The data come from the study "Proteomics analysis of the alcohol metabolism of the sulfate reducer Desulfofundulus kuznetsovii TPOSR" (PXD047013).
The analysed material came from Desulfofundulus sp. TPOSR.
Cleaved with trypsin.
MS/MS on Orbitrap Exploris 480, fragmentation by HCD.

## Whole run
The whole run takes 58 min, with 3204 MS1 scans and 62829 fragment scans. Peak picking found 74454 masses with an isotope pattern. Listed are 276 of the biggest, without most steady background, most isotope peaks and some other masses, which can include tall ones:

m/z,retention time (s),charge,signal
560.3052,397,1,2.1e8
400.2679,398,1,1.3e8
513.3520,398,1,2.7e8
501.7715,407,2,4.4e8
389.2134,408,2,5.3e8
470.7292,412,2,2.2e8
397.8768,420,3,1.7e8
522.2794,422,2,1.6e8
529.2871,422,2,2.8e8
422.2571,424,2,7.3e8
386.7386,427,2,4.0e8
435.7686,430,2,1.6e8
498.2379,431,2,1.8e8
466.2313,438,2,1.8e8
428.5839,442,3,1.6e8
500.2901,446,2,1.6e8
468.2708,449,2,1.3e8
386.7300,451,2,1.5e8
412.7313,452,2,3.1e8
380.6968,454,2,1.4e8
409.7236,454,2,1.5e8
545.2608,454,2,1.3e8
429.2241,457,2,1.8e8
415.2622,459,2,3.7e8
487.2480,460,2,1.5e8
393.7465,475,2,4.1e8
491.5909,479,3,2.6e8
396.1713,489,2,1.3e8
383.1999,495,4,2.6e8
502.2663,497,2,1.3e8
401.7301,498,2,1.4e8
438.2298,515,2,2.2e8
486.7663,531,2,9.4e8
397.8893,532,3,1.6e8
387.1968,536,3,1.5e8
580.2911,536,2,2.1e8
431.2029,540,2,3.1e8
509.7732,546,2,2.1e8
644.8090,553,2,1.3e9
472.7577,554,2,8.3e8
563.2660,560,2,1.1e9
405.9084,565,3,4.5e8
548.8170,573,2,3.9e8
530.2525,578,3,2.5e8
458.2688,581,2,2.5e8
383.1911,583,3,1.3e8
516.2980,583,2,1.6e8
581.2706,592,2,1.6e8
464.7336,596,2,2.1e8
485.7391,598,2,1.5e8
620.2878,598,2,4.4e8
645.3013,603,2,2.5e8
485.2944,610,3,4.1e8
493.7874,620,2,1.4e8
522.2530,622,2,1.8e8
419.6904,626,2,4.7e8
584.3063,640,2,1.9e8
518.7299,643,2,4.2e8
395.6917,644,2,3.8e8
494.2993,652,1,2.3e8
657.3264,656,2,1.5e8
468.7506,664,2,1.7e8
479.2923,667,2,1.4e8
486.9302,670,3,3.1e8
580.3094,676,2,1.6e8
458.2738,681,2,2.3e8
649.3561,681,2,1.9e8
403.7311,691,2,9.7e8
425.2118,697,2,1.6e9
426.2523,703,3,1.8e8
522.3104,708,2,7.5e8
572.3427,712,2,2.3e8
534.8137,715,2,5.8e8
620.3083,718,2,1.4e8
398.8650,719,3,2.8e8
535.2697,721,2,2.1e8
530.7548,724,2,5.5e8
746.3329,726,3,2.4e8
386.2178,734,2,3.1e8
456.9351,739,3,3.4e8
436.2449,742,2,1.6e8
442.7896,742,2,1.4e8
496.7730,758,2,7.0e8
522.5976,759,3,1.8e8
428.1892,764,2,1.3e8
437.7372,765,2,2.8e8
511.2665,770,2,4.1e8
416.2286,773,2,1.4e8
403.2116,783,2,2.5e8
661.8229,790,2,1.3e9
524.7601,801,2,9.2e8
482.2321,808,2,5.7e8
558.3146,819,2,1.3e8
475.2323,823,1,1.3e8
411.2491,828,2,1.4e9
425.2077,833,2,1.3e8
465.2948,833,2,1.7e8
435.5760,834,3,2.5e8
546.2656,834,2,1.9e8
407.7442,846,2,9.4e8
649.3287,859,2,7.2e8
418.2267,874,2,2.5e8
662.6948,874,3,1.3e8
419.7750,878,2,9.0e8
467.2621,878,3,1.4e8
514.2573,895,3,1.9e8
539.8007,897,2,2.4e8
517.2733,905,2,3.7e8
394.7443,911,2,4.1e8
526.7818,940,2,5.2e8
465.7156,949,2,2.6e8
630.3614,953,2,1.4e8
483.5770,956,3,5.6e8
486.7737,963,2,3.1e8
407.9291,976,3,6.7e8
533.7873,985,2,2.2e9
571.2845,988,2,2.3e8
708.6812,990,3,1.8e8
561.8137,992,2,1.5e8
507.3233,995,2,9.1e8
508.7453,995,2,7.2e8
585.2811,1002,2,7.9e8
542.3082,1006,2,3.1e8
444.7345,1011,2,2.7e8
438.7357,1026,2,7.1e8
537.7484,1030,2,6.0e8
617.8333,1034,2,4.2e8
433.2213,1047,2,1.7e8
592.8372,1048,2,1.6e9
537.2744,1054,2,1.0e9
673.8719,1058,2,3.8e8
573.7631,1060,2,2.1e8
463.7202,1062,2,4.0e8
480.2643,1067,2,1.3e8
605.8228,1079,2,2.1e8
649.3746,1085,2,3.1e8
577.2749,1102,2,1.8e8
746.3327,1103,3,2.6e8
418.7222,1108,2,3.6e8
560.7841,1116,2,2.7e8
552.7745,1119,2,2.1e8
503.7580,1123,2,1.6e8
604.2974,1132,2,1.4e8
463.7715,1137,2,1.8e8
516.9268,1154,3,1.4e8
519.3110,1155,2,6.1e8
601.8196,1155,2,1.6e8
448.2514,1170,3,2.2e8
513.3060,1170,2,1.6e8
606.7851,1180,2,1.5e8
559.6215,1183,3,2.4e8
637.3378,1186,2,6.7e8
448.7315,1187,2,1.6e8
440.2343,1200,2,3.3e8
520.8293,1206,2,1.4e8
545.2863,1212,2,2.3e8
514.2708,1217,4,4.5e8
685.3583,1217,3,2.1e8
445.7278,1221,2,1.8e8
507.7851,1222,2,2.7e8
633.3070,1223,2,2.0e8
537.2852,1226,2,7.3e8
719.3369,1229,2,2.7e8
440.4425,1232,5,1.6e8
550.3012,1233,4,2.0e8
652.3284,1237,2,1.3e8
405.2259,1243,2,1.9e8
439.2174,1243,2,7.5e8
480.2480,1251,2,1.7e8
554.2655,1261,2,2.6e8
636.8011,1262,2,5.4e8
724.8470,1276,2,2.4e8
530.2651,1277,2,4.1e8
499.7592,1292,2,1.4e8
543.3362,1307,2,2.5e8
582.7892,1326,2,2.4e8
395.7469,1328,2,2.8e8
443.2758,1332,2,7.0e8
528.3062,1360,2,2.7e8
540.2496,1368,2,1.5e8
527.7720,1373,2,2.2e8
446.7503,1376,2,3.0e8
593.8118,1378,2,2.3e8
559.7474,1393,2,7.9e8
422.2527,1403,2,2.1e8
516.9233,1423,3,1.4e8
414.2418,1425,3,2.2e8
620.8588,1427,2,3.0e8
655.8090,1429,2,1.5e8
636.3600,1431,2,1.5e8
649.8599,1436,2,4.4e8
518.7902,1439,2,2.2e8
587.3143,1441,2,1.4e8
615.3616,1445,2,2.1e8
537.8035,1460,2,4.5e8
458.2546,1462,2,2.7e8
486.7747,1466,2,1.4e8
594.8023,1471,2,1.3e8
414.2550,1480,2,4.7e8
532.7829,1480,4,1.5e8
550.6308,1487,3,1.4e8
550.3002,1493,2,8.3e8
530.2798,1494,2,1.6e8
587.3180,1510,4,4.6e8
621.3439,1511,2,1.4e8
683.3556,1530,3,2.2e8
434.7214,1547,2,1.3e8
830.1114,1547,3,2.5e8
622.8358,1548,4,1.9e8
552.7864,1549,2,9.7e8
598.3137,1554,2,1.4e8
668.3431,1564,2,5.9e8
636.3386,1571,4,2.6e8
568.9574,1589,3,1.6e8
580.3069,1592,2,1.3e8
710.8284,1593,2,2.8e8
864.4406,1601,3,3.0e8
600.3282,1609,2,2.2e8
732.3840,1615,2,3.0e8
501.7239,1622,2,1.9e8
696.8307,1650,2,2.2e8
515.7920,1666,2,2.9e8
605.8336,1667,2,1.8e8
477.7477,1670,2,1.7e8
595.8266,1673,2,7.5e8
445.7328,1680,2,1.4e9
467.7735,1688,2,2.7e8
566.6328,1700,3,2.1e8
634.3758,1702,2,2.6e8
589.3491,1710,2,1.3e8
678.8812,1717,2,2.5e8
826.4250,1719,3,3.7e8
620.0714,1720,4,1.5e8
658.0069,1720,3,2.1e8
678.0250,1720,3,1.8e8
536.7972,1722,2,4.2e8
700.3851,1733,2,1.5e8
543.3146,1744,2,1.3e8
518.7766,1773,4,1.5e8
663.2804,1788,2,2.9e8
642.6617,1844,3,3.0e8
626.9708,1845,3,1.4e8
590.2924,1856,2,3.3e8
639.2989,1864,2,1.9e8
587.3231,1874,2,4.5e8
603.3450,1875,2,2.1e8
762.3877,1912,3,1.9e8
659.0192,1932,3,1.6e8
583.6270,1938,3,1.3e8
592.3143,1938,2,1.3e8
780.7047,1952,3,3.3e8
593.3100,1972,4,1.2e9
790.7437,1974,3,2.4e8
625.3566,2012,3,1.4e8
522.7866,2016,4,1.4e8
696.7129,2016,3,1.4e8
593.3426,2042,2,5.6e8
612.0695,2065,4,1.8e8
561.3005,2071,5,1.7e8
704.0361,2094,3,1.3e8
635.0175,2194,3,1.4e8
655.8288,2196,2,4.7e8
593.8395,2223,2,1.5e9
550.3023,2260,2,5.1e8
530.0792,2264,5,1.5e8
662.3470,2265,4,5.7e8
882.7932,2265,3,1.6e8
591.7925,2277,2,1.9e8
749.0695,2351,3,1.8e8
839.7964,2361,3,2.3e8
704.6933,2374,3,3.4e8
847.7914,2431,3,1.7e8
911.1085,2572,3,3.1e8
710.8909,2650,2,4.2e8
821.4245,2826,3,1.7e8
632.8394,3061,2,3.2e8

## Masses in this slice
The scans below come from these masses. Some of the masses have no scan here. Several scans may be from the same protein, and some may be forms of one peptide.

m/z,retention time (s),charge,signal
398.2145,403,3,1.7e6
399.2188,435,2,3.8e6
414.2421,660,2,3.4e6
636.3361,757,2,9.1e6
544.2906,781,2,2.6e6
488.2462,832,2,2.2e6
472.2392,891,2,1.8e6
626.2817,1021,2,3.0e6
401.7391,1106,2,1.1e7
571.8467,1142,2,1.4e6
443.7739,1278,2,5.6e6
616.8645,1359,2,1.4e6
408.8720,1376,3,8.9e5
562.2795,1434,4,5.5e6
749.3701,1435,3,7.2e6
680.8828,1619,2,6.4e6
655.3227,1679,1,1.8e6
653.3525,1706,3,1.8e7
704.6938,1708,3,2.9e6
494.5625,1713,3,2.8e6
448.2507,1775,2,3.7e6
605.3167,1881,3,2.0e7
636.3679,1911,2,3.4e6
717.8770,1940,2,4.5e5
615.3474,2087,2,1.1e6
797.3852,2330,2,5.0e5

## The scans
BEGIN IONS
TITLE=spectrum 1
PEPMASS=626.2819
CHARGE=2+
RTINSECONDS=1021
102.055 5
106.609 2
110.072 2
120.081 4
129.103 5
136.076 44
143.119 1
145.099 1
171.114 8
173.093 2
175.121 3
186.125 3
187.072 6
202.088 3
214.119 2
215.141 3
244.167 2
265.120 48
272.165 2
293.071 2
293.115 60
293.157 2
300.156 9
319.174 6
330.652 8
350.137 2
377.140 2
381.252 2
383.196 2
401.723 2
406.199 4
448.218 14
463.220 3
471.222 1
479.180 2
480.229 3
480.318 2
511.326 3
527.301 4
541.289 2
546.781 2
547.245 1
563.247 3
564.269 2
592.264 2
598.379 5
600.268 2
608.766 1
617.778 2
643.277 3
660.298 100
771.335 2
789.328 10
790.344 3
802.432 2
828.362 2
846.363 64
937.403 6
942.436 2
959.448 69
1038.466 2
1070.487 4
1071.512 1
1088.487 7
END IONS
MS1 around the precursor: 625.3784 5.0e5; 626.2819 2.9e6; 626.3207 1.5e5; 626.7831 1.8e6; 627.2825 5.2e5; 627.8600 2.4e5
Proposed peptide: YELGEPDESGR, 99%
Protein: Glutamate synthase (NADPH/NADH) small chain (SAMN02745219_02206, A0A1M6I5E3, Desulfofundulus thermosubterraneus)
Fragment assignments:
y1	175.121
y3	319.174
y4	448.218
y5	563.247
y6	660.298
y6++	330.652
y8	846.363
y9	959.448
y9++	480.229
y10	1088.487
b2	293.115
b3	406.199
b4	463.220
b5	592.264
y6-NH3	643.277
y7-H2O	771.335
y9-H2O++	471.222
y10-H2O	1070.487
a2	265.120
a5	564.269
int. LG-CO	143.119
int. LG	171.114
int. GE	187.072
int. ELG	300.156
imm. E	102.055
imm. Y	136.076

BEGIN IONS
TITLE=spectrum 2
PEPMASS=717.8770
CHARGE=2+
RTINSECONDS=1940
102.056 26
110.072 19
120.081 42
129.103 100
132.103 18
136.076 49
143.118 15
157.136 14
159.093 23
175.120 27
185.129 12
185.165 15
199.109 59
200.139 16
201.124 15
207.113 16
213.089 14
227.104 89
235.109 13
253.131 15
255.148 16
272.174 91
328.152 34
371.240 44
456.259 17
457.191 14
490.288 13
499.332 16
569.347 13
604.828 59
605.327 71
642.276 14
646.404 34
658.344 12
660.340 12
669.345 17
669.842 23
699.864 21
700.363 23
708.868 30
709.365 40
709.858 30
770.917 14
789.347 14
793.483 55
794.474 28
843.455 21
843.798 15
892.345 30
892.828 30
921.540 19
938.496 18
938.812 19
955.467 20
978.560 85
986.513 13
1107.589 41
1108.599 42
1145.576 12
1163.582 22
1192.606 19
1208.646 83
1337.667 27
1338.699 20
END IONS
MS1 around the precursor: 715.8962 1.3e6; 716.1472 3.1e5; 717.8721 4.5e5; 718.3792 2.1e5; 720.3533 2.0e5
Proposed peptide: PETEGQFFKVPR, 99%
Protein: Aspartyl/glutamyl-tRNA(Asn/Gln) amidotransferase subunit C (gatC, A0A1M6IU07, Desulfofundulus thermosubterraneus)
Fragment assignments:
y1	175.120
y2	272.174
y3	371.240
y4	499.332
y5	646.404
y6	793.483
y7	921.540
y8	978.560
y9	1107.589
y10	1208.646
y10++	604.828
y11	1337.667
y11++	669.345
b2	227.104
b3	328.152
b4	457.191
b6	642.276
b7	789.347
b10	1163.582
y2-NH3	255.148
y11-H2O++	660.340
b10-H2O	1145.576
a2	199.109
precursor-H2O++	708.868
precursor-NH3++	709.365
imm. E	102.056
imm. F	120.081
y10++ isotope	605.327
y11++ isotope	669.842
y9 isotope	1108.599

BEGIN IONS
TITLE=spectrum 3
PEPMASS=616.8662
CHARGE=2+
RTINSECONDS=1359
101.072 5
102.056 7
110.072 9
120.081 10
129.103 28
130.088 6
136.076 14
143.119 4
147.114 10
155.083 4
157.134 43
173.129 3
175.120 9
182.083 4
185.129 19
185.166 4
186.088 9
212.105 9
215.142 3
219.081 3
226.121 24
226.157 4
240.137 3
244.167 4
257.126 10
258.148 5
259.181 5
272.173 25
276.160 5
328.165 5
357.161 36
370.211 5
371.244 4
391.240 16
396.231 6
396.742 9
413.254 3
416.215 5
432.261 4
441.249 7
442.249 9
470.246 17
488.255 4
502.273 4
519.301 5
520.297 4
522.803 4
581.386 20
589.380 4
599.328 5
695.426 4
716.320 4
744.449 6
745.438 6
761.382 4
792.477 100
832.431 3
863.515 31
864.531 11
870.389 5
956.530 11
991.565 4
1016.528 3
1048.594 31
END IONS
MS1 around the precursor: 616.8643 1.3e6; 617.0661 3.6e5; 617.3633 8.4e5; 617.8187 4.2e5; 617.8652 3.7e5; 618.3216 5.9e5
Proposed peptide: AIGQAPNPLVPR, 90%
Protein: Glutamate synthase (NADPH/NADH) small chain (SAMN02745219_02206, A0A1M6I5E3, Desulfofundulus thermosubterraneus)
Fragment assignments:
y1	175.120
y2	272.173
y3	371.244
y5	581.386
y6	695.426
y7	792.477
y7++	396.742
y8	863.515
y8++	432.261
y9	991.565
y10	1048.594
b2	185.129
b4	370.211
b5	441.249
b6-H2O	520.297
a2	157.134
a5	413.254
int. GQ	186.088
int. PN	212.105
int. GQA	257.126
imm. Q	101.072

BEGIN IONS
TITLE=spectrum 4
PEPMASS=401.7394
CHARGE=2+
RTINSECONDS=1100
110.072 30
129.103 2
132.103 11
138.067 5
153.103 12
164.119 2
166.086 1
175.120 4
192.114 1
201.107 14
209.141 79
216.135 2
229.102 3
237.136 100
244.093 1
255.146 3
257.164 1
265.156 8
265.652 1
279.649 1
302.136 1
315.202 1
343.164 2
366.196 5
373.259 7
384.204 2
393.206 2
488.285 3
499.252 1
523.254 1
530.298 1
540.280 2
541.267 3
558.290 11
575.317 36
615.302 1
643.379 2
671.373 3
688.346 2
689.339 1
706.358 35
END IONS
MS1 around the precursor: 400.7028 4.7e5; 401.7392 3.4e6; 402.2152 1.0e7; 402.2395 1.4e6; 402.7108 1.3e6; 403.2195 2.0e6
Proposed peptide: not identified

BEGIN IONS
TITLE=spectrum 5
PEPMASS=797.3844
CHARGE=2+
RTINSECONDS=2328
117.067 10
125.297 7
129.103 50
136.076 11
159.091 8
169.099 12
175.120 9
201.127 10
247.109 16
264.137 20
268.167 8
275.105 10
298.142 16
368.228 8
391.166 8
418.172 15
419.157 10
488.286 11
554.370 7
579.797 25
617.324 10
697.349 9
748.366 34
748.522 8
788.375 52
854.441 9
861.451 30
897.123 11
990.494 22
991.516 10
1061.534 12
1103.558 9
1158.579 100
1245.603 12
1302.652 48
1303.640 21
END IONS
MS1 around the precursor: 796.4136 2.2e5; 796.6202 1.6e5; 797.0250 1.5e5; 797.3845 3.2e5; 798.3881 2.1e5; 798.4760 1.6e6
Proposed peptide: QYGSPAEIMEEIAR, 99%
Protein: Formate dehydrogenase (NADP) alpha subunit (SAMN02745219_03250, A0A1M6LVE9, Desulfofundulus thermosubterraneus)
Fragment assignments:
y1	175.120
y4	488.286
y5	617.324
y6	748.366
y7	861.451
y8	990.494
y9	1061.534
y10	1158.579
y10++	579.797
y11	1245.603
y12	1302.652
b2-NH3	275.105
b4-H2O	418.172
b4-NH3	419.157
a2	264.137
precursor-H2O++	788.375
int. PA	169.099
int. PAE	298.142
imm. Y	136.076

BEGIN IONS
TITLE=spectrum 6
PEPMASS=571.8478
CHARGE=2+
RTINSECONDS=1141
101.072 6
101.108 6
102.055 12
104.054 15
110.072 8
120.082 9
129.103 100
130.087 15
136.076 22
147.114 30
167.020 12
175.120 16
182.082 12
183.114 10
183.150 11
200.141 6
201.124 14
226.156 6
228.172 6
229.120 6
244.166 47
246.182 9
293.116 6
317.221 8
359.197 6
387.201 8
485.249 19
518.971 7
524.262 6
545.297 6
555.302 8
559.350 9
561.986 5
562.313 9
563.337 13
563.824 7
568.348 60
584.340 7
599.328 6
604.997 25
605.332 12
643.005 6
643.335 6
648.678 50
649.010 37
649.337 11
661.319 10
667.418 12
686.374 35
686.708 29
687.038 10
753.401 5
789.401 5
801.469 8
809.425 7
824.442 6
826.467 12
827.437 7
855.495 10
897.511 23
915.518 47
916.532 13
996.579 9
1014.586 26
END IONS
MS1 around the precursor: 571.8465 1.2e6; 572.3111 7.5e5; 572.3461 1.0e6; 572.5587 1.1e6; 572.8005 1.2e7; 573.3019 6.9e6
Proposed peptide: KVNEILEAVK, 99%
Protein: Large ribosomal subunit protein bL12 (rplL, A0A1M6LZB9, Desulfofundulus thermosubterraneus)
Fragment assignments:
y1	147.114
y2	246.182
y3	317.221
y5	559.350
y7	801.469
y8	915.518
y9	1014.586
b2	228.172
b5	584.340
b7	826.467
b8	897.511
b9	996.579
y1-H2O	129.103
y1-NH3	130.087
a1	101.108
precursor-NH3++	563.337
imm. E	102.055

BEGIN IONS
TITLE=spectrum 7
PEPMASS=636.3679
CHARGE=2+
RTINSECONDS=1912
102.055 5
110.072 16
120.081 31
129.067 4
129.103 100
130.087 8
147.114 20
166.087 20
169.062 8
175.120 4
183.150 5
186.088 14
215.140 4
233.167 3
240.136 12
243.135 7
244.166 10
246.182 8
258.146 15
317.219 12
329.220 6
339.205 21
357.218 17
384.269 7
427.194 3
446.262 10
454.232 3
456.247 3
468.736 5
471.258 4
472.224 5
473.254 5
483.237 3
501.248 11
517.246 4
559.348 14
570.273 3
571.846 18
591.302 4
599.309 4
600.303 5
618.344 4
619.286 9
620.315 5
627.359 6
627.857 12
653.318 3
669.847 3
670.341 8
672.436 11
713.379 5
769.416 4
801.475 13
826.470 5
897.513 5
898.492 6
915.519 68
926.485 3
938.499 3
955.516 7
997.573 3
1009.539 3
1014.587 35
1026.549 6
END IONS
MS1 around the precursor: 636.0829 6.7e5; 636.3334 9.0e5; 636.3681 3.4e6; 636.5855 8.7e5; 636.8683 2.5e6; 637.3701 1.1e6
Against scan 6, this peptide measures about 129.04 Da heavier. Recurring here: that scan's y1, y2, y3, y5, y7, y8 and y9. Moved by the same mass: that scan's b2 to 357.218 (b3 here), b5 to 713.379 (b6 here), b7 to 955.516 (b8 here), b8 to 1026.549 (b9 here).
Proposed peptide: (ac)-SKVNEILEAVK, 99%
Protein: Large ribosomal subunit protein bL12 (rplL, A0A1M6LZB9, Desulfofundulus thermosubterraneus)
Fragment assignments:
y1	147.114
y2	246.182
y3	317.219
y4	446.262
y5	559.348
y6	672.436
y7	801.475
y8	915.519
y9	1014.587
y10++	571.846
b2	258.146
b3	357.218
b4	471.258
b5	600.303
b6	713.379
b7	826.470
b8	955.516
b9	1026.549
y1-H2O	129.103
y1-NH3	130.087
y8-H2O	897.513
y8-NH3	898.492
b2-H2O	240.136
b3-H2O	339.205
b4-NH3	454.232
a1	102.055
a3	329.220
precursor-H2O++	627.359
precursor-NH3++	627.857
int. EI-CO	215.140
int. EI	243.135
int. VNEI	456.247

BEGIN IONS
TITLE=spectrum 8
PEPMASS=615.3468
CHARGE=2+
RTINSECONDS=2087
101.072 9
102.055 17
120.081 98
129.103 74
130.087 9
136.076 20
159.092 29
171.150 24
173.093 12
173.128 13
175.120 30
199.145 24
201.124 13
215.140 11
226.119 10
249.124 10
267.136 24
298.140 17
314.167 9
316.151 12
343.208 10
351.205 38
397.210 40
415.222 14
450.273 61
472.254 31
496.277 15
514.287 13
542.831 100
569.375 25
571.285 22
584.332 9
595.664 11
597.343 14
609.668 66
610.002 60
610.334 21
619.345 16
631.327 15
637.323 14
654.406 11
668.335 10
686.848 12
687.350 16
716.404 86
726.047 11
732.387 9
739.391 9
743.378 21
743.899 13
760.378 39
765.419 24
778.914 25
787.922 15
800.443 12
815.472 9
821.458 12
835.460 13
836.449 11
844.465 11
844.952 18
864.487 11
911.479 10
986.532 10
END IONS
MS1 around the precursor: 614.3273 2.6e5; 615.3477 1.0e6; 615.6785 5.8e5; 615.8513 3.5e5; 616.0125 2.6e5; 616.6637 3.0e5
Proposed peptide: VVDTVPPGVVFT, 99%
Protein: Formate dehydrogenase (NADP) alpha subunit (SAMN02745219_03250, A0A1M6LVE9, Desulfofundulus thermosubterraneus)
Fragment assignments:
y2	267.136
y6	619.345
y7	716.404
y8	815.472
b2	199.145
b3	314.167
b4	415.222
b5	514.287
b8	765.419
b9	864.487
y1-H2O	102.055
y2-H2O	249.124
b4-H2O	397.210
b5-H2O	496.277
a2	171.150
int. VDT-H2O	298.140
int. VDT	316.151
int. VPPG	351.205
int. PPGVV	450.273
int. PPGVVF	597.343
imm. F	120.081

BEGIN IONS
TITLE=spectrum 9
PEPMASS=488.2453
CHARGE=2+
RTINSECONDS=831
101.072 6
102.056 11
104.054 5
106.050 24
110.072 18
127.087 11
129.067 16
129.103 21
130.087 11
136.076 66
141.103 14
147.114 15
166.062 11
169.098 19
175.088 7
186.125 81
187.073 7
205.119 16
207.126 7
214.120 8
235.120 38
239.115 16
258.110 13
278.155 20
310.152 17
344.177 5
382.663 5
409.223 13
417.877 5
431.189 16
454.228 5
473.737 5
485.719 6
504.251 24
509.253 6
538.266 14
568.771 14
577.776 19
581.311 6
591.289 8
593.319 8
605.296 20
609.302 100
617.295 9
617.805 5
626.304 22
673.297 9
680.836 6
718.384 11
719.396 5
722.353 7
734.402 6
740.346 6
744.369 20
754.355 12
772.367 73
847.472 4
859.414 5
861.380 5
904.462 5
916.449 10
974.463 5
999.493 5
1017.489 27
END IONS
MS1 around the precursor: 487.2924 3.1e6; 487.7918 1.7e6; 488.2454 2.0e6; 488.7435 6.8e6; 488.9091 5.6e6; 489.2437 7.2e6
Proposed peptide: AGEITPEMK, 90%
Protein: Phosphomethylpyrimidine synthase (SAMN02745219_03344, A0A1M6M6L5, Desulfofundulus thermosubterraneus)
Fragment assignments:
y1	147.114
y2	278.155
y4	504.251
y5	605.296
y6	718.384
b2	129.067
b3	258.110
y1-H2O	129.103
y1-NH3	130.087
b5-H2O	454.228
a2	101.072
imm. E	102.056
imm. M	104.054

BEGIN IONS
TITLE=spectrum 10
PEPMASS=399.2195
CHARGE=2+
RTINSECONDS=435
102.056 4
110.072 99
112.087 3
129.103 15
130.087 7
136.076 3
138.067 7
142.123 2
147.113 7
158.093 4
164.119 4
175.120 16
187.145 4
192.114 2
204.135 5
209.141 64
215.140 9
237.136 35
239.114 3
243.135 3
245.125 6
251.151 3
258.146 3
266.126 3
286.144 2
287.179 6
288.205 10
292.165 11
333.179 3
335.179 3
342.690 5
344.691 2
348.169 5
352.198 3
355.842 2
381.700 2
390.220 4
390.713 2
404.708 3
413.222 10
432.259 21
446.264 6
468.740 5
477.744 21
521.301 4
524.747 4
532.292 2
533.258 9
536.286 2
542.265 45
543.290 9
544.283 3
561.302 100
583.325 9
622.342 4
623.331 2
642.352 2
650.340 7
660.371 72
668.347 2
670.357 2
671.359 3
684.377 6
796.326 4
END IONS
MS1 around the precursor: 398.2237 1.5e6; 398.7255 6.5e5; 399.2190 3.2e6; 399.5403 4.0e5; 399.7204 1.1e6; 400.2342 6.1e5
Proposed peptide: HVEGISR, 99%
Protein: Acetoin utilization deacetylase AcuC (SAMN02745219_02675, A0A1M6JR17, Desulfofundulus thermosubterraneus)
Fragment assignments:
y1	175.120
y4	432.259
y5	561.302
y6	660.371
b2	237.136
b5	536.286
y1-NH3	158.093
y2-NH3	245.125
y5-H2O	543.290
b3-H2O	348.169
a2	209.141
int. GIS	258.146
imm. E	102.056
imm. H	110.072
imm. R-NH3	112.087

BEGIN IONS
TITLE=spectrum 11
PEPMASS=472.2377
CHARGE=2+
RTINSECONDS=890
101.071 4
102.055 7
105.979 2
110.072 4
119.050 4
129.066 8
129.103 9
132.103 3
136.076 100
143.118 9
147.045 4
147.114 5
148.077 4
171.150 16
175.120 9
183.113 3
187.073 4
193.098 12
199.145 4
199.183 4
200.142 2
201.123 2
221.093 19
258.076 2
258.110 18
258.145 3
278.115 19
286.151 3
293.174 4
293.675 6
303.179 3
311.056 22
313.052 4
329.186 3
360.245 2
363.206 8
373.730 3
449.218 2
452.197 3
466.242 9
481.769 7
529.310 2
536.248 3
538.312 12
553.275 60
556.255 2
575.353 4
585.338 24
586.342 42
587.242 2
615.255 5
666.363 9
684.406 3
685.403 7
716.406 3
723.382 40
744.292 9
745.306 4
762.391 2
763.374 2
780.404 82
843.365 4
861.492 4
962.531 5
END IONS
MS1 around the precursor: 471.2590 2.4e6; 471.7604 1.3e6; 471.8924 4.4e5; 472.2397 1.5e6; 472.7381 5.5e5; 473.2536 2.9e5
Proposed peptide: YGGISYQR, 99%
Protein: Formate dehydrogenase (NADP) alpha subunit (SAMN02745219_03250, A0A1M6LVE9, Desulfofundulus thermosubterraneus)
Fragment assignments:
y1	175.120
y2	303.179
y3	466.242
y4	553.275
y5	666.363
y6	723.382
y7	780.404
b2	221.093
b3	278.115
y2-NH3	286.151
y3-NH3	449.218
y4-NH3	536.248
y7-H2O	762.391
y7-NH3	763.374
a2	193.098
int. IS-H2O	183.113
int. IS	201.123
int. GIS	258.145
imm. Q	101.071
imm. Y	136.076

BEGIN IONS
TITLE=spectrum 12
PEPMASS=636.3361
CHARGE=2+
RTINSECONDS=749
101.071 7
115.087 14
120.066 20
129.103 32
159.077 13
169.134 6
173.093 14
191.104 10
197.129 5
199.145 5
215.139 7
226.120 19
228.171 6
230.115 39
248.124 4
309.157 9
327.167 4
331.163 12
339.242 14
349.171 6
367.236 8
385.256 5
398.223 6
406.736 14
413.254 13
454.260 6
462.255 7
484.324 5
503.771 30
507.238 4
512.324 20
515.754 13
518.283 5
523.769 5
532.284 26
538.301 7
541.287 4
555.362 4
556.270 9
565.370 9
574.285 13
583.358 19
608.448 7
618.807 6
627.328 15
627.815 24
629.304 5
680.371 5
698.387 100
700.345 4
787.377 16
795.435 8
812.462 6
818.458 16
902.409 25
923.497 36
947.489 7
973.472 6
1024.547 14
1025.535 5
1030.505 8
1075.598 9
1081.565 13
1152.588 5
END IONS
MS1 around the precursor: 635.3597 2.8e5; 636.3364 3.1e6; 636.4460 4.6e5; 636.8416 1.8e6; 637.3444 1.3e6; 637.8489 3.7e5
Proposed peptide: KGNIVADPQTGAT, 99%
Protein: Glutamate synthase (NADPH/NADH) small chain (SAMN02745219_02206, A0A1M6I5E3, Desulfofundulus thermosubterraneus)
Fragment assignments:
y1	120.066
y2	191.104
y3	248.124
y4	349.171
y6	574.285
b4	413.254
b5	512.324
b6	583.358
b7	698.387
b8	795.435
b8++	398.223
b9	923.497
b9++	462.255
b10	1024.547
b11	1081.565
b11++	541.287
y2-H2O	173.093
y3-H2O	230.115
y4-H2O	331.163
y6-H2O	556.270
b7-H2O	680.371
b10-H2O++	503.771
b11-H2O++	532.284
a4	385.256
a5	484.324
a6	555.362
precursor-H2O++	627.328
precursor-NH3++	627.815
int. TG	159.077
int. PQ	226.120
int. PQT-H2O	309.157
int. PQT	327.167
imm. Q	101.071

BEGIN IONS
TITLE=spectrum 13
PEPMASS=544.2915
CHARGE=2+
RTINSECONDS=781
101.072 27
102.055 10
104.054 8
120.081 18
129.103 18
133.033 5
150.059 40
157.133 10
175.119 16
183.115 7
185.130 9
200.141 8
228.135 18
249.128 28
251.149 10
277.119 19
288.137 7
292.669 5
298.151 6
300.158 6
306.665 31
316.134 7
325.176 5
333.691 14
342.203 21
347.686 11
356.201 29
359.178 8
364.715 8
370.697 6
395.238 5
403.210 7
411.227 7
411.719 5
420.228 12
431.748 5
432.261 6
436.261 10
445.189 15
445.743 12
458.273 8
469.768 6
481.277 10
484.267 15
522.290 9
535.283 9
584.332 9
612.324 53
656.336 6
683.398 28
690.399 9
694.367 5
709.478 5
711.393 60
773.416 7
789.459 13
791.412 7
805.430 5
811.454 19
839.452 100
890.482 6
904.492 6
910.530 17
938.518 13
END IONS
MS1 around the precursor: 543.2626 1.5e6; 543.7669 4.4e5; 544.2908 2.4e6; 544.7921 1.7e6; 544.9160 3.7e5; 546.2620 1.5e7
Proposed peptide: ARQQQVQVM, 99%
Protein: Phosphomethylpyrimidine synthase (SAMN02745219_03344, A0A1M6M6L5, Desulfofundulus thermosubterraneus)
Fragment assignments:
y1	150.059
y2	249.128
b4	484.267
b5	612.324
b5++	306.665
b6	711.393
b7	839.452
b7++	420.228
b8	938.518
b8++	469.768
y3-H2O	359.178
b5-NH3++	298.151
b6-NH3	694.367
b6-NH3++	347.686
b7-H2O++	411.227
b7-NH3++	411.719
a5	584.332
a6	683.398
a7	811.454
a8	910.530
precursor-H2O++	535.283
int. QV-CO	200.141
int. QV	228.135
imm. Q	101.072
imm. M	104.054

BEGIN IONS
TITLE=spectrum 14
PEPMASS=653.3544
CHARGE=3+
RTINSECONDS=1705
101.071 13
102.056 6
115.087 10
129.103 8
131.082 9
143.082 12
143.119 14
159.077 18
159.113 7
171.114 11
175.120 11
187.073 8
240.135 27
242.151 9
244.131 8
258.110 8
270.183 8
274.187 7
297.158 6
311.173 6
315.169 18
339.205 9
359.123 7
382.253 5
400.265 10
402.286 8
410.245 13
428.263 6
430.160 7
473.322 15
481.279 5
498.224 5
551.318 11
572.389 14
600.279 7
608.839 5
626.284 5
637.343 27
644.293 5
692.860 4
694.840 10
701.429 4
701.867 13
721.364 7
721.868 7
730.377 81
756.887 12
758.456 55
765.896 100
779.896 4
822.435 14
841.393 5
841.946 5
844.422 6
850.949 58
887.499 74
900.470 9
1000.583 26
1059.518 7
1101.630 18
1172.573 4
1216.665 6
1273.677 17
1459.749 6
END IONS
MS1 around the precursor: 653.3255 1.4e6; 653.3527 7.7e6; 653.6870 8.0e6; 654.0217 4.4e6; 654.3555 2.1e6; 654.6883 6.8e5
Proposed peptide: ASVGLAGEGDTIEGEVAKVR, 90%
Protein: Phosphomethylpyrimidine synthase (SAMN02745219_03344, A0A1M6M6L5, Desulfofundulus thermosubterraneus)
Fragment assignments:
y1	175.120
y2	274.187
y3	402.286
y4	473.322
y5	572.389
y6	701.429
y7	758.456
y8	887.499
y9	1000.583
y10	1101.630
y10++	551.318
y11	1216.665
y11++	608.839
y12	1273.677
y12++	637.343
y13++	701.867
y14	1459.749
y14++	730.377
y15++	765.896
y16++	822.435
y17++	850.949
b2	159.077
b4	315.169
y13-H2O++	692.860
y14-H2O++	721.364
y14-NH3++	721.868
y15-H2O++	756.887
y17-H2O++	841.946
b3-H2O	240.135
b4-H2O	297.158
b5-H2O	410.245
b6-H2O	481.279
a2	131.082
int. GL-CO	143.119
int. GL	171.114
int. GE	187.073
int. GLA	242.151
int. SVG	244.131
int. AGE	258.110
int. VGL	270.183
int. GEGD	359.123
imm. E	102.056

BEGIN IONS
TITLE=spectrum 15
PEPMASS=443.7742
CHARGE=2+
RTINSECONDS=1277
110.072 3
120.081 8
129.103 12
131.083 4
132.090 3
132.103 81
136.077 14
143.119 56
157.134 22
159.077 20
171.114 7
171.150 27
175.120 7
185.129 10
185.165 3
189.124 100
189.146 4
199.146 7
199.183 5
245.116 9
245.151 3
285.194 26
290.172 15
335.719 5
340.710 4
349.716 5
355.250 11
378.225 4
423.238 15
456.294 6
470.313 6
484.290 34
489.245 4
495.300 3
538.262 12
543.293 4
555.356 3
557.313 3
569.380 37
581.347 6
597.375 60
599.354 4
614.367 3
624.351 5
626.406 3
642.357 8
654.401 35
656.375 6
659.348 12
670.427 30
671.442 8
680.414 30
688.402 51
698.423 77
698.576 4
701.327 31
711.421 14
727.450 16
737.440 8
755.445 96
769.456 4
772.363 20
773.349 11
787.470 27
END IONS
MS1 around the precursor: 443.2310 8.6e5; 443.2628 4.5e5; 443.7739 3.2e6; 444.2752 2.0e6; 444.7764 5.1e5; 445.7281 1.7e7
Proposed peptide: VVREITGL, 99%
Protein: Large ribosomal subunit protein bL12 (rplL, A0A1M6LZB9, Desulfofundulus thermosubterraneus)
Fragment assignments:
y1	132.103
y2	189.124
y3	290.172
y6	688.402
y7	787.470
b2	199.146
b3	355.250
b4	484.290
b5	597.375
b6	698.423
b6++	349.716
b7	755.445
b7++	378.225
y2-H2O	171.114
y7-H2O	769.456
b6-H2O	680.414
b6-H2O++	340.710
b7-H2O	737.440
a2	171.150
a4	456.294
a5	569.380
a6	670.427
a7	727.450
int. TG-CO	131.083
int. TG	159.077

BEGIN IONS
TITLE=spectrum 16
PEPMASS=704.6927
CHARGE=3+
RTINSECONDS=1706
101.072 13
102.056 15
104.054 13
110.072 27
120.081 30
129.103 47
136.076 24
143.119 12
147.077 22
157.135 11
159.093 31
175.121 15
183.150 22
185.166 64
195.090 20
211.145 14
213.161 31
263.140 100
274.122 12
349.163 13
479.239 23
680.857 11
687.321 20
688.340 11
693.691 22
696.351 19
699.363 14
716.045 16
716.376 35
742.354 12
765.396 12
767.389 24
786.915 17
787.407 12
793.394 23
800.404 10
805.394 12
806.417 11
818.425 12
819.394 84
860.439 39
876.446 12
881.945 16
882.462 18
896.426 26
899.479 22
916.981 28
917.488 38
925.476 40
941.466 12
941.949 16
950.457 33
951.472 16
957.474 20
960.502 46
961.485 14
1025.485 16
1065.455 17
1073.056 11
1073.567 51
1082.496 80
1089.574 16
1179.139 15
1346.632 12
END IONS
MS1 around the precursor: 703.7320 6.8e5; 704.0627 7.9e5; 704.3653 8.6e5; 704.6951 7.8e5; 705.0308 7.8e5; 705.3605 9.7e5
Proposed peptide: VLPGHGPASTIGEEARYNPF, 90%
Protein: Glyoxylase, beta-lactamase superfamily II (SAMN02745219_02307, A0A1M6IEQ9, Desulfofundulus thermosubterraneus)
Fragment assignments:
y2	263.140
y5	696.351
y6	767.389
y7	896.426
y8	1025.485
y9	1082.496
y18++	950.457
b2	213.161
b10	917.488
b16++	786.915
b18++	925.476
y18-NH3++	941.949
b10-H2O	899.479
a2	185.166
int. LP-CO	183.150
int. GH	195.090
int. LP	211.145
int. PGHG	349.163
imm. E	102.056
imm. H	110.072
imm. F	120.081
imm. Y	136.076

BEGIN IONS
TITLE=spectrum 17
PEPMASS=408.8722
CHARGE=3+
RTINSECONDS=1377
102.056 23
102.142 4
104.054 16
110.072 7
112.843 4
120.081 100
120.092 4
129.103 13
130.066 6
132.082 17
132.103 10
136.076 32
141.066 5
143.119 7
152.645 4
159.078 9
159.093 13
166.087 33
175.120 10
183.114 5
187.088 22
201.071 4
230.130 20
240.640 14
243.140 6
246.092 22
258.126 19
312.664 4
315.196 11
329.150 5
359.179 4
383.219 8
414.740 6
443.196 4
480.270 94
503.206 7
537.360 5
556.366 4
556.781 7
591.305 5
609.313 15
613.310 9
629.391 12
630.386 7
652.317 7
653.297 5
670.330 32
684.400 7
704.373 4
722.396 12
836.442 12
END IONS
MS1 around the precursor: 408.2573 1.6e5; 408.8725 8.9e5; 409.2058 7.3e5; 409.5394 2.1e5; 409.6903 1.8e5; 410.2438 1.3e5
Proposed peptide: AWMNLEPAHR, 99%
Protein: DUF3786 domain-containing protein (SAMN02745219_03175, A0A1M6LKP3, Desulfofundulus thermosubterraneus)
Fragment assignments:
y1	175.120
y3	383.219
y4	480.270
y4++	240.640
y5	609.313
y6	722.396
y7	836.442
b2	258.126
b4	503.206
y5-H2O	591.305
a2	230.130
int. MNL	359.179
imm. E	102.056
imm. M	104.054
imm. H	110.072
imm. W	159.093

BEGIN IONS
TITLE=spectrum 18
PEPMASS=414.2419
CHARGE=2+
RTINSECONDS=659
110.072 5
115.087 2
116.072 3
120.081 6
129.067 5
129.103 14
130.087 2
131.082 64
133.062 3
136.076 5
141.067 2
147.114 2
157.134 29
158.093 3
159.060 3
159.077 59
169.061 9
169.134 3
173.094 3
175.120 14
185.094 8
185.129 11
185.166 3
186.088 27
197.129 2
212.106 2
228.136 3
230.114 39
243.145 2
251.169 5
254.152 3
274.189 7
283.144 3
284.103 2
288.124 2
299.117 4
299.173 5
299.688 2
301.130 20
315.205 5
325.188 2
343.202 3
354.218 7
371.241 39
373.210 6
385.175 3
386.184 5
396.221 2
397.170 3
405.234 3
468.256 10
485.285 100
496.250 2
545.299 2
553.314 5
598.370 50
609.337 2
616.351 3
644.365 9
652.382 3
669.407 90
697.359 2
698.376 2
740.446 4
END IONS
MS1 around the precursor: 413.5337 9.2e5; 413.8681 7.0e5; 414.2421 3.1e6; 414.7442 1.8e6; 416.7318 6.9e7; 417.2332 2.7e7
Proposed peptide: SAAINPVR, 99%
Protein: Putative SAM-dependent methyltransferase (SAMN02745219_00447, A0A1M6BN23, Desulfofundulus thermosubterraneus)
Fragment assignments:
y1	175.120
y2	274.189
y3	371.241
y4	485.285
y4++	243.145
y5	598.370
y5++	299.688
y6	669.407
y7	740.446
b2	159.077
b3	230.114
b4	343.202
y1-NH3	158.093
y3-NH3	354.218
y4-NH3	468.256
y6-NH3	652.382
b2-H2O	141.067
b3-H2O	212.106
b4-H2O	325.188
a2	131.082
a4	315.205
precursor-H2O++	405.234
int. AI-CO	157.134
int. PV-CO	169.134
int. AI	185.129
int. PV	197.129
int. IN	228.136
int. AIN	299.173

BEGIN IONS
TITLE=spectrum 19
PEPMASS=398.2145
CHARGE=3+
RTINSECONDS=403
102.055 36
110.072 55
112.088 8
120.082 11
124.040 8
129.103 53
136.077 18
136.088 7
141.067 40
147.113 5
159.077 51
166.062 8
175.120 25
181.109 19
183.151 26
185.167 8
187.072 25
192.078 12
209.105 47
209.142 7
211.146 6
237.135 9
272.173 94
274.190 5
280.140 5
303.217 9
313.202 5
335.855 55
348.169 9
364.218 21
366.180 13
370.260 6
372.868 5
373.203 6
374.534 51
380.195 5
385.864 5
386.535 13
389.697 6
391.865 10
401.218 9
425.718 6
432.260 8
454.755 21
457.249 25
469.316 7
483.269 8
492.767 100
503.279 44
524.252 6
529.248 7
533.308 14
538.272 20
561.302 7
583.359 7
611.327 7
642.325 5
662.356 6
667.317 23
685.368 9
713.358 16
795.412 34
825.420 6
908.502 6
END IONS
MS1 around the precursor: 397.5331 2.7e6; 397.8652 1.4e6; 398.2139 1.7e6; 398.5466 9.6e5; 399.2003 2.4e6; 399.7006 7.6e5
Proposed peptide: AHAADVAREPR, 99%
Protein: Phosphomethylpyrimidine synthase (SAMN02745219_03344, A0A1M6M6L5, Desulfofundulus thermosubterraneus)
Fragment assignments:
y1	175.120
y2	272.173
y3	401.218
y6++	364.218
y8++	457.249
y9++	492.767
y10++	561.302
y10+++	374.534
b2	209.105
b3	280.140
y5-NH3	611.327
y7-NH3	825.420
a2	181.109
imm. E	102.055
imm. H	110.072
imm. R-NH3	112.088

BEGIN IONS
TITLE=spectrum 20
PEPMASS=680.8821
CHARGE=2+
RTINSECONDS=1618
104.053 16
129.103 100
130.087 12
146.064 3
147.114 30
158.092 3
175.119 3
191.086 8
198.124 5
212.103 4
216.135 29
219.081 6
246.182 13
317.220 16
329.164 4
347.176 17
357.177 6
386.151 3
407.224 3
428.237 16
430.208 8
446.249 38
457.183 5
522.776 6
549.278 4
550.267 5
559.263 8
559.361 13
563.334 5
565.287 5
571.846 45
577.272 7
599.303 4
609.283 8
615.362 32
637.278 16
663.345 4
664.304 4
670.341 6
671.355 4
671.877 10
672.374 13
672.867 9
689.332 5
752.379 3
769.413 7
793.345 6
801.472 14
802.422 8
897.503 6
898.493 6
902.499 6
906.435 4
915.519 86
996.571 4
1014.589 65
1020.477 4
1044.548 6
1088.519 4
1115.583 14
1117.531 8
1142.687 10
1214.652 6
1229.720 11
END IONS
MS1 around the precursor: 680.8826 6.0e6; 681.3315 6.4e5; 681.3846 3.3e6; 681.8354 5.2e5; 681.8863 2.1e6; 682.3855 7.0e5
Compared with scan 6, the neutral mass is about 218.07 Da heavier. The peaks in common include that scan's y1, y2, y3, y7, y8 and y9. Shifted by that mass: that scan's b2 to 446.249 (b4 here), b5 to 802.422 (b7 here), b7 to 1044.548 (b9 here), b8 to 1115.583 (b10 here), b9 to 1214.652 (b11 here).
Proposed peptide: MSKVNEILEAVK, 99%
Protein: Large ribosomal subunit protein bL12 (rplL, A0A1M6LZB9, Desulfofundulus thermosubterraneus)
Fragment assignments:
y1	147.114
y2	246.182
y3	317.220
y7	801.472
y8	915.519
y9	1014.589
y10	1142.687
y10++	571.846
y11	1229.720
y11++	615.362
b2	219.081
b3	347.176
b4	446.249
b6	689.332
b7	802.422
b9	1044.548
b9++	522.776
b10	1115.583
b11	1214.652
y1-H2O	129.103
y1-NH3	130.087
y8-NH3	898.493
y9-H2O	996.571
y10-NH3++	563.334
b3-H2O	329.164
b4-H2O	428.237
a2	191.086
precursor-H2O++	671.877
precursor-NH3++	672.374
int. SK-H2O	198.124
int. SK	216.135
int. NEI	357.177
imm. M	104.053

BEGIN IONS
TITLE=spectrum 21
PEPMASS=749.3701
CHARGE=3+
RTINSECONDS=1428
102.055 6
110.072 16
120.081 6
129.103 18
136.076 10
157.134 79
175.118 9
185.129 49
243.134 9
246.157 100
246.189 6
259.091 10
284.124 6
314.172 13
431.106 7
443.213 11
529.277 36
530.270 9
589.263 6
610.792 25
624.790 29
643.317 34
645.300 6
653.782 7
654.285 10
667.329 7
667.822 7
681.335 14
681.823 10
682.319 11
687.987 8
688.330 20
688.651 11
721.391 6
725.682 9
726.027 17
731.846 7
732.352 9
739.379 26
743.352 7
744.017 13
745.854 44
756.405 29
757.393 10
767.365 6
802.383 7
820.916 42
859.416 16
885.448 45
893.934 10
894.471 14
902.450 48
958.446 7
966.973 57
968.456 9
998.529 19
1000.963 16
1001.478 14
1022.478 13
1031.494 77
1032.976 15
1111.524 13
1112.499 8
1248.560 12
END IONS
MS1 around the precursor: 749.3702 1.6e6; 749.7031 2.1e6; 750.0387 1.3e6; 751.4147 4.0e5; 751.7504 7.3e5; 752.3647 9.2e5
Proposed peptide: ALEEYYGREHLEINPADAR, 99%
Protein: Formate dehydrogenase (NADP) alpha subunit (SAMN02745219_03250, A0A1M6LVE9, Desulfofundulus thermosubterraneus)
Fragment assignments:
y1	175.118
y2	246.157
y5	529.277
y6	643.317
y7	756.405
y8	885.448
y9	998.529
y13++	739.379
y14++	820.916
y15++	902.450
y16++	966.973
y17++	1031.494
b2	185.129
b3	314.172
b4	443.213
b9	1111.524
b10	1248.560
b10++	624.790
b11++	681.335
b12++	745.854
b13++	802.383
b14++	859.416
b17++	1000.963
y15-NH3++	893.934
y16-NH3++	958.446
y17-H2O++	1022.478
a2	157.134
precursor-H2O+++	743.352
int. LE	243.134
int. EE	259.091
int. PAD	284.124
imm. E	102.055
imm. H	110.072
imm. Y	136.076

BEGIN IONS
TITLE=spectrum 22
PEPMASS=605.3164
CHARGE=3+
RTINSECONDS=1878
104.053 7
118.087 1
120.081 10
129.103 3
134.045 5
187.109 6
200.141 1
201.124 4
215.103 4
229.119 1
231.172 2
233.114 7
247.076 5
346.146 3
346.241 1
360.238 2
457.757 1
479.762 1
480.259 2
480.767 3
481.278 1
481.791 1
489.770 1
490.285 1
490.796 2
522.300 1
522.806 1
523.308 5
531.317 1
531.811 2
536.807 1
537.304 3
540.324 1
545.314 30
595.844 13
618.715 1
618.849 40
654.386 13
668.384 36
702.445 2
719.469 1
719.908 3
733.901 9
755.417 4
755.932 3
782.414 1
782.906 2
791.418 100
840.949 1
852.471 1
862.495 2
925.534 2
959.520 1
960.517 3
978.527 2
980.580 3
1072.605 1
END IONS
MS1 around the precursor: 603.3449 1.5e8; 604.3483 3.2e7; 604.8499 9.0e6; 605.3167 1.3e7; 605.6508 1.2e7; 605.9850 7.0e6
Proposed peptide: RRPVPIPGSEFVMDVD, 90%
Protein: Glutamate synthase (NADPH/NADH) small chain (SAMN02745219_02206, A0A1M6I5E3, Desulfofundulus thermosubterraneus)
Fragment assignments:
y1	134.045
y2	233.114
b6	719.469
b6++	360.238
b10++	545.314
b11++	618.849
b12++	668.384
b13++	733.901
b14++	791.418
b15++	840.949
y2-H2O	215.103
b6-NH3	702.445
b14-H2O++	782.414
b14-NH3++	782.906
int. MD	247.076
int. VMD	346.146
imm. M	104.053
imm. F	120.081

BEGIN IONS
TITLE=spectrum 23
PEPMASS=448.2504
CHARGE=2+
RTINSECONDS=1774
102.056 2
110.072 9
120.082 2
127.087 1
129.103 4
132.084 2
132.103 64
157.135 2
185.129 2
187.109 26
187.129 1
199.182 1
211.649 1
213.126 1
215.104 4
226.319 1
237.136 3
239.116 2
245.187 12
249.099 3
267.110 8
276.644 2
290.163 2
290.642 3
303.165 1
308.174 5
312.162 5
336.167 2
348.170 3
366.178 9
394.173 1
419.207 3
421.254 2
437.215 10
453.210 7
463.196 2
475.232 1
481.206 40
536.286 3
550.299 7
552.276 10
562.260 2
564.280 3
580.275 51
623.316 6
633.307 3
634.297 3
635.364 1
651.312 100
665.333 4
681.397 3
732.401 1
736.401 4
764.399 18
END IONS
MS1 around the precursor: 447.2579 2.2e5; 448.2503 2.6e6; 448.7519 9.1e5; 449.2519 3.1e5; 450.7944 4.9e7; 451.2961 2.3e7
Proposed peptide: DVEHVALL, 95%
Protein: Aspartyl/glutamyl-tRNA(Asn/Gln) amidotransferase subunit C (gatC, A0A1M6IU07, Desulfofundulus thermosubterraneus)
Fragment assignments:
y1	132.103
y2	245.187
y6	681.397
b2	215.104
b4	481.206
b5	580.275
b5++	290.642
b6	651.312
b7	764.399
b4-H2O	463.196
b5-H2O	562.260
b6-H2O	633.307
a2	187.109
a4	453.210
a5	552.276
a6	623.316
a7	736.401
int. AL-CO	157.135
int. AL	185.129
int. HV	237.136
int. EH-CO	239.116
int. EH-H2O	249.099
int. EH	267.110
int. HVA	308.174
int. VEH-H2O	348.170
int. VEH	366.178
int. EHVA	437.215
imm. E	102.056
imm. H	110.072

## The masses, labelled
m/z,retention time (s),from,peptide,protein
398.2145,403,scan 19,AHAADVAREPR,Phosphomethylpyrimidine synthase (A0A1M6M6L5)
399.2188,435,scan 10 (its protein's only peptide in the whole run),HVEGISR,Acetoin utilization deacetylase AcuC (A0A1M6JR17) (rests on one peptide)
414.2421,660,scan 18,SAAINPVR,Putative SAM-dependent methyltransferase (A0A1M6BN23)
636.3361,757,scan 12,KGNIVADPQTGAT,Glutamate synthase (NADPH/NADH) small chain (A0A1M6I5E3)
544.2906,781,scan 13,ARQQQVQVM,Phosphomethylpyrimidine synthase (A0A1M6M6L5)
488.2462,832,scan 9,AGEITPEMK,Phosphomethylpyrimidine synthase (A0A1M6M6L5)
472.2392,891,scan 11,YGGISYQR,Formate dehydrogenase (NADP) alpha subunit (A0A1M6LVE9)
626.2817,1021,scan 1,YELGEPDESGR,Glutamate synthase (NADPH/NADH) small chain (A0A1M6I5E3)
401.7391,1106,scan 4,not assigned,-
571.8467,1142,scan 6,KVNEILEAVK,rplL
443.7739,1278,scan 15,VVREITGL,rplL
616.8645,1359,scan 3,AIGQAPNPLVPR,Glutamate synthase (NADPH/NADH) small chain (A0A1M6I5E3)
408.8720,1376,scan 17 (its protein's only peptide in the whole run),AWMNLEPAHR,DUF3786 domain-containing protein (A0A1M6LKP3) (rests on one peptide)
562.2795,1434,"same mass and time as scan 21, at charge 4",ALEEYYGREHLEINPADAR,Formate dehydrogenase (NADP) alpha subunit (A0A1M6LVE9)
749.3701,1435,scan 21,ALEEYYGREHLEINPADAR,Formate dehydrogenase (NADP) alpha subunit (A0A1M6LVE9)
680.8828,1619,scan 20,MSKVNEILEAVK,rplL
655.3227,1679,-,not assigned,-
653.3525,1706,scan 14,ASVGLAGEGDTIEGEVAKVR,Phosphomethylpyrimidine synthase (A0A1M6M6L5)
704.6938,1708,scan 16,VLPGHGPASTIGEEARYNPF,"Glyoxylase, beta-lactamase superfamily II (A0A1M6IEQ9)"
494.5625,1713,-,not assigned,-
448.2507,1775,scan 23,DVEHVALL,gatC
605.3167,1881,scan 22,RRPVPIPGSEFVMDVD,Glutamate synthase (NADPH/NADH) small chain (A0A1M6I5E3)
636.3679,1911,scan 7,(ac)-SKVNEILEAVK,rplL
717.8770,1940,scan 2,PETEGQFFKVPR,gatC
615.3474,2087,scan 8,VVDTVPPGVVFT,Formate dehydrogenase (NADP) alpha subunit (A0A1M6LVE9)
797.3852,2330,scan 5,QYGSPAEIMEEIAR,Formate dehydrogenase (NADP) alpha subunit (A0A1M6LVE9)

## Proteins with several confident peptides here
- Scans 1, 3, 12 and 22: 4 peptides of Glutamate synthase (NADPH/NADH) small chain (SAMN02745219_02206, A0A1M6I5E3, Desulfofundulus thermosubterraneus). These scans cover residues 364-390, 395-406 and 416-428 of its 469 residues.
- Scans 2 and 23: 2 peptides of Aspartyl/glutamyl-tRNA(Asn/Gln) amidotransferase subunit C (gatC, A0A1M6IU07, Desulfofundulus thermosubterraneus). These scans cover residues 6-13 and 80-91 of its 93 residues.
- Scans 5, 8, 11 and 21: 4 peptides of Formate dehydrogenase (NADP) alpha subunit (SAMN02745219_03250, A0A1M6LVE9, Desulfofundulus thermosubterraneus). These scans cover residues 338-351, 356-363, 436-454 and 479-490 of its 527 residues.
- Scans 6, 7, 15 and 20: 4 peptides of Large ribosomal subunit protein bL12 (rplL, A0A1M6LZB9, Desulfofundulus thermosubterraneus). These scans cover residues 1-12 and 79-86 of its 128 residues.
- Scans 9, 13, 14 and 19: 4 peptides of Phosphomethylpyrimidine synthase (SAMN02745219_03344, A0A1M6M6L5, Desulfofundulus thermosubterraneus). These scans cover residues 10-18, 66-85, 256-264 and 354-364 of its 432 residues.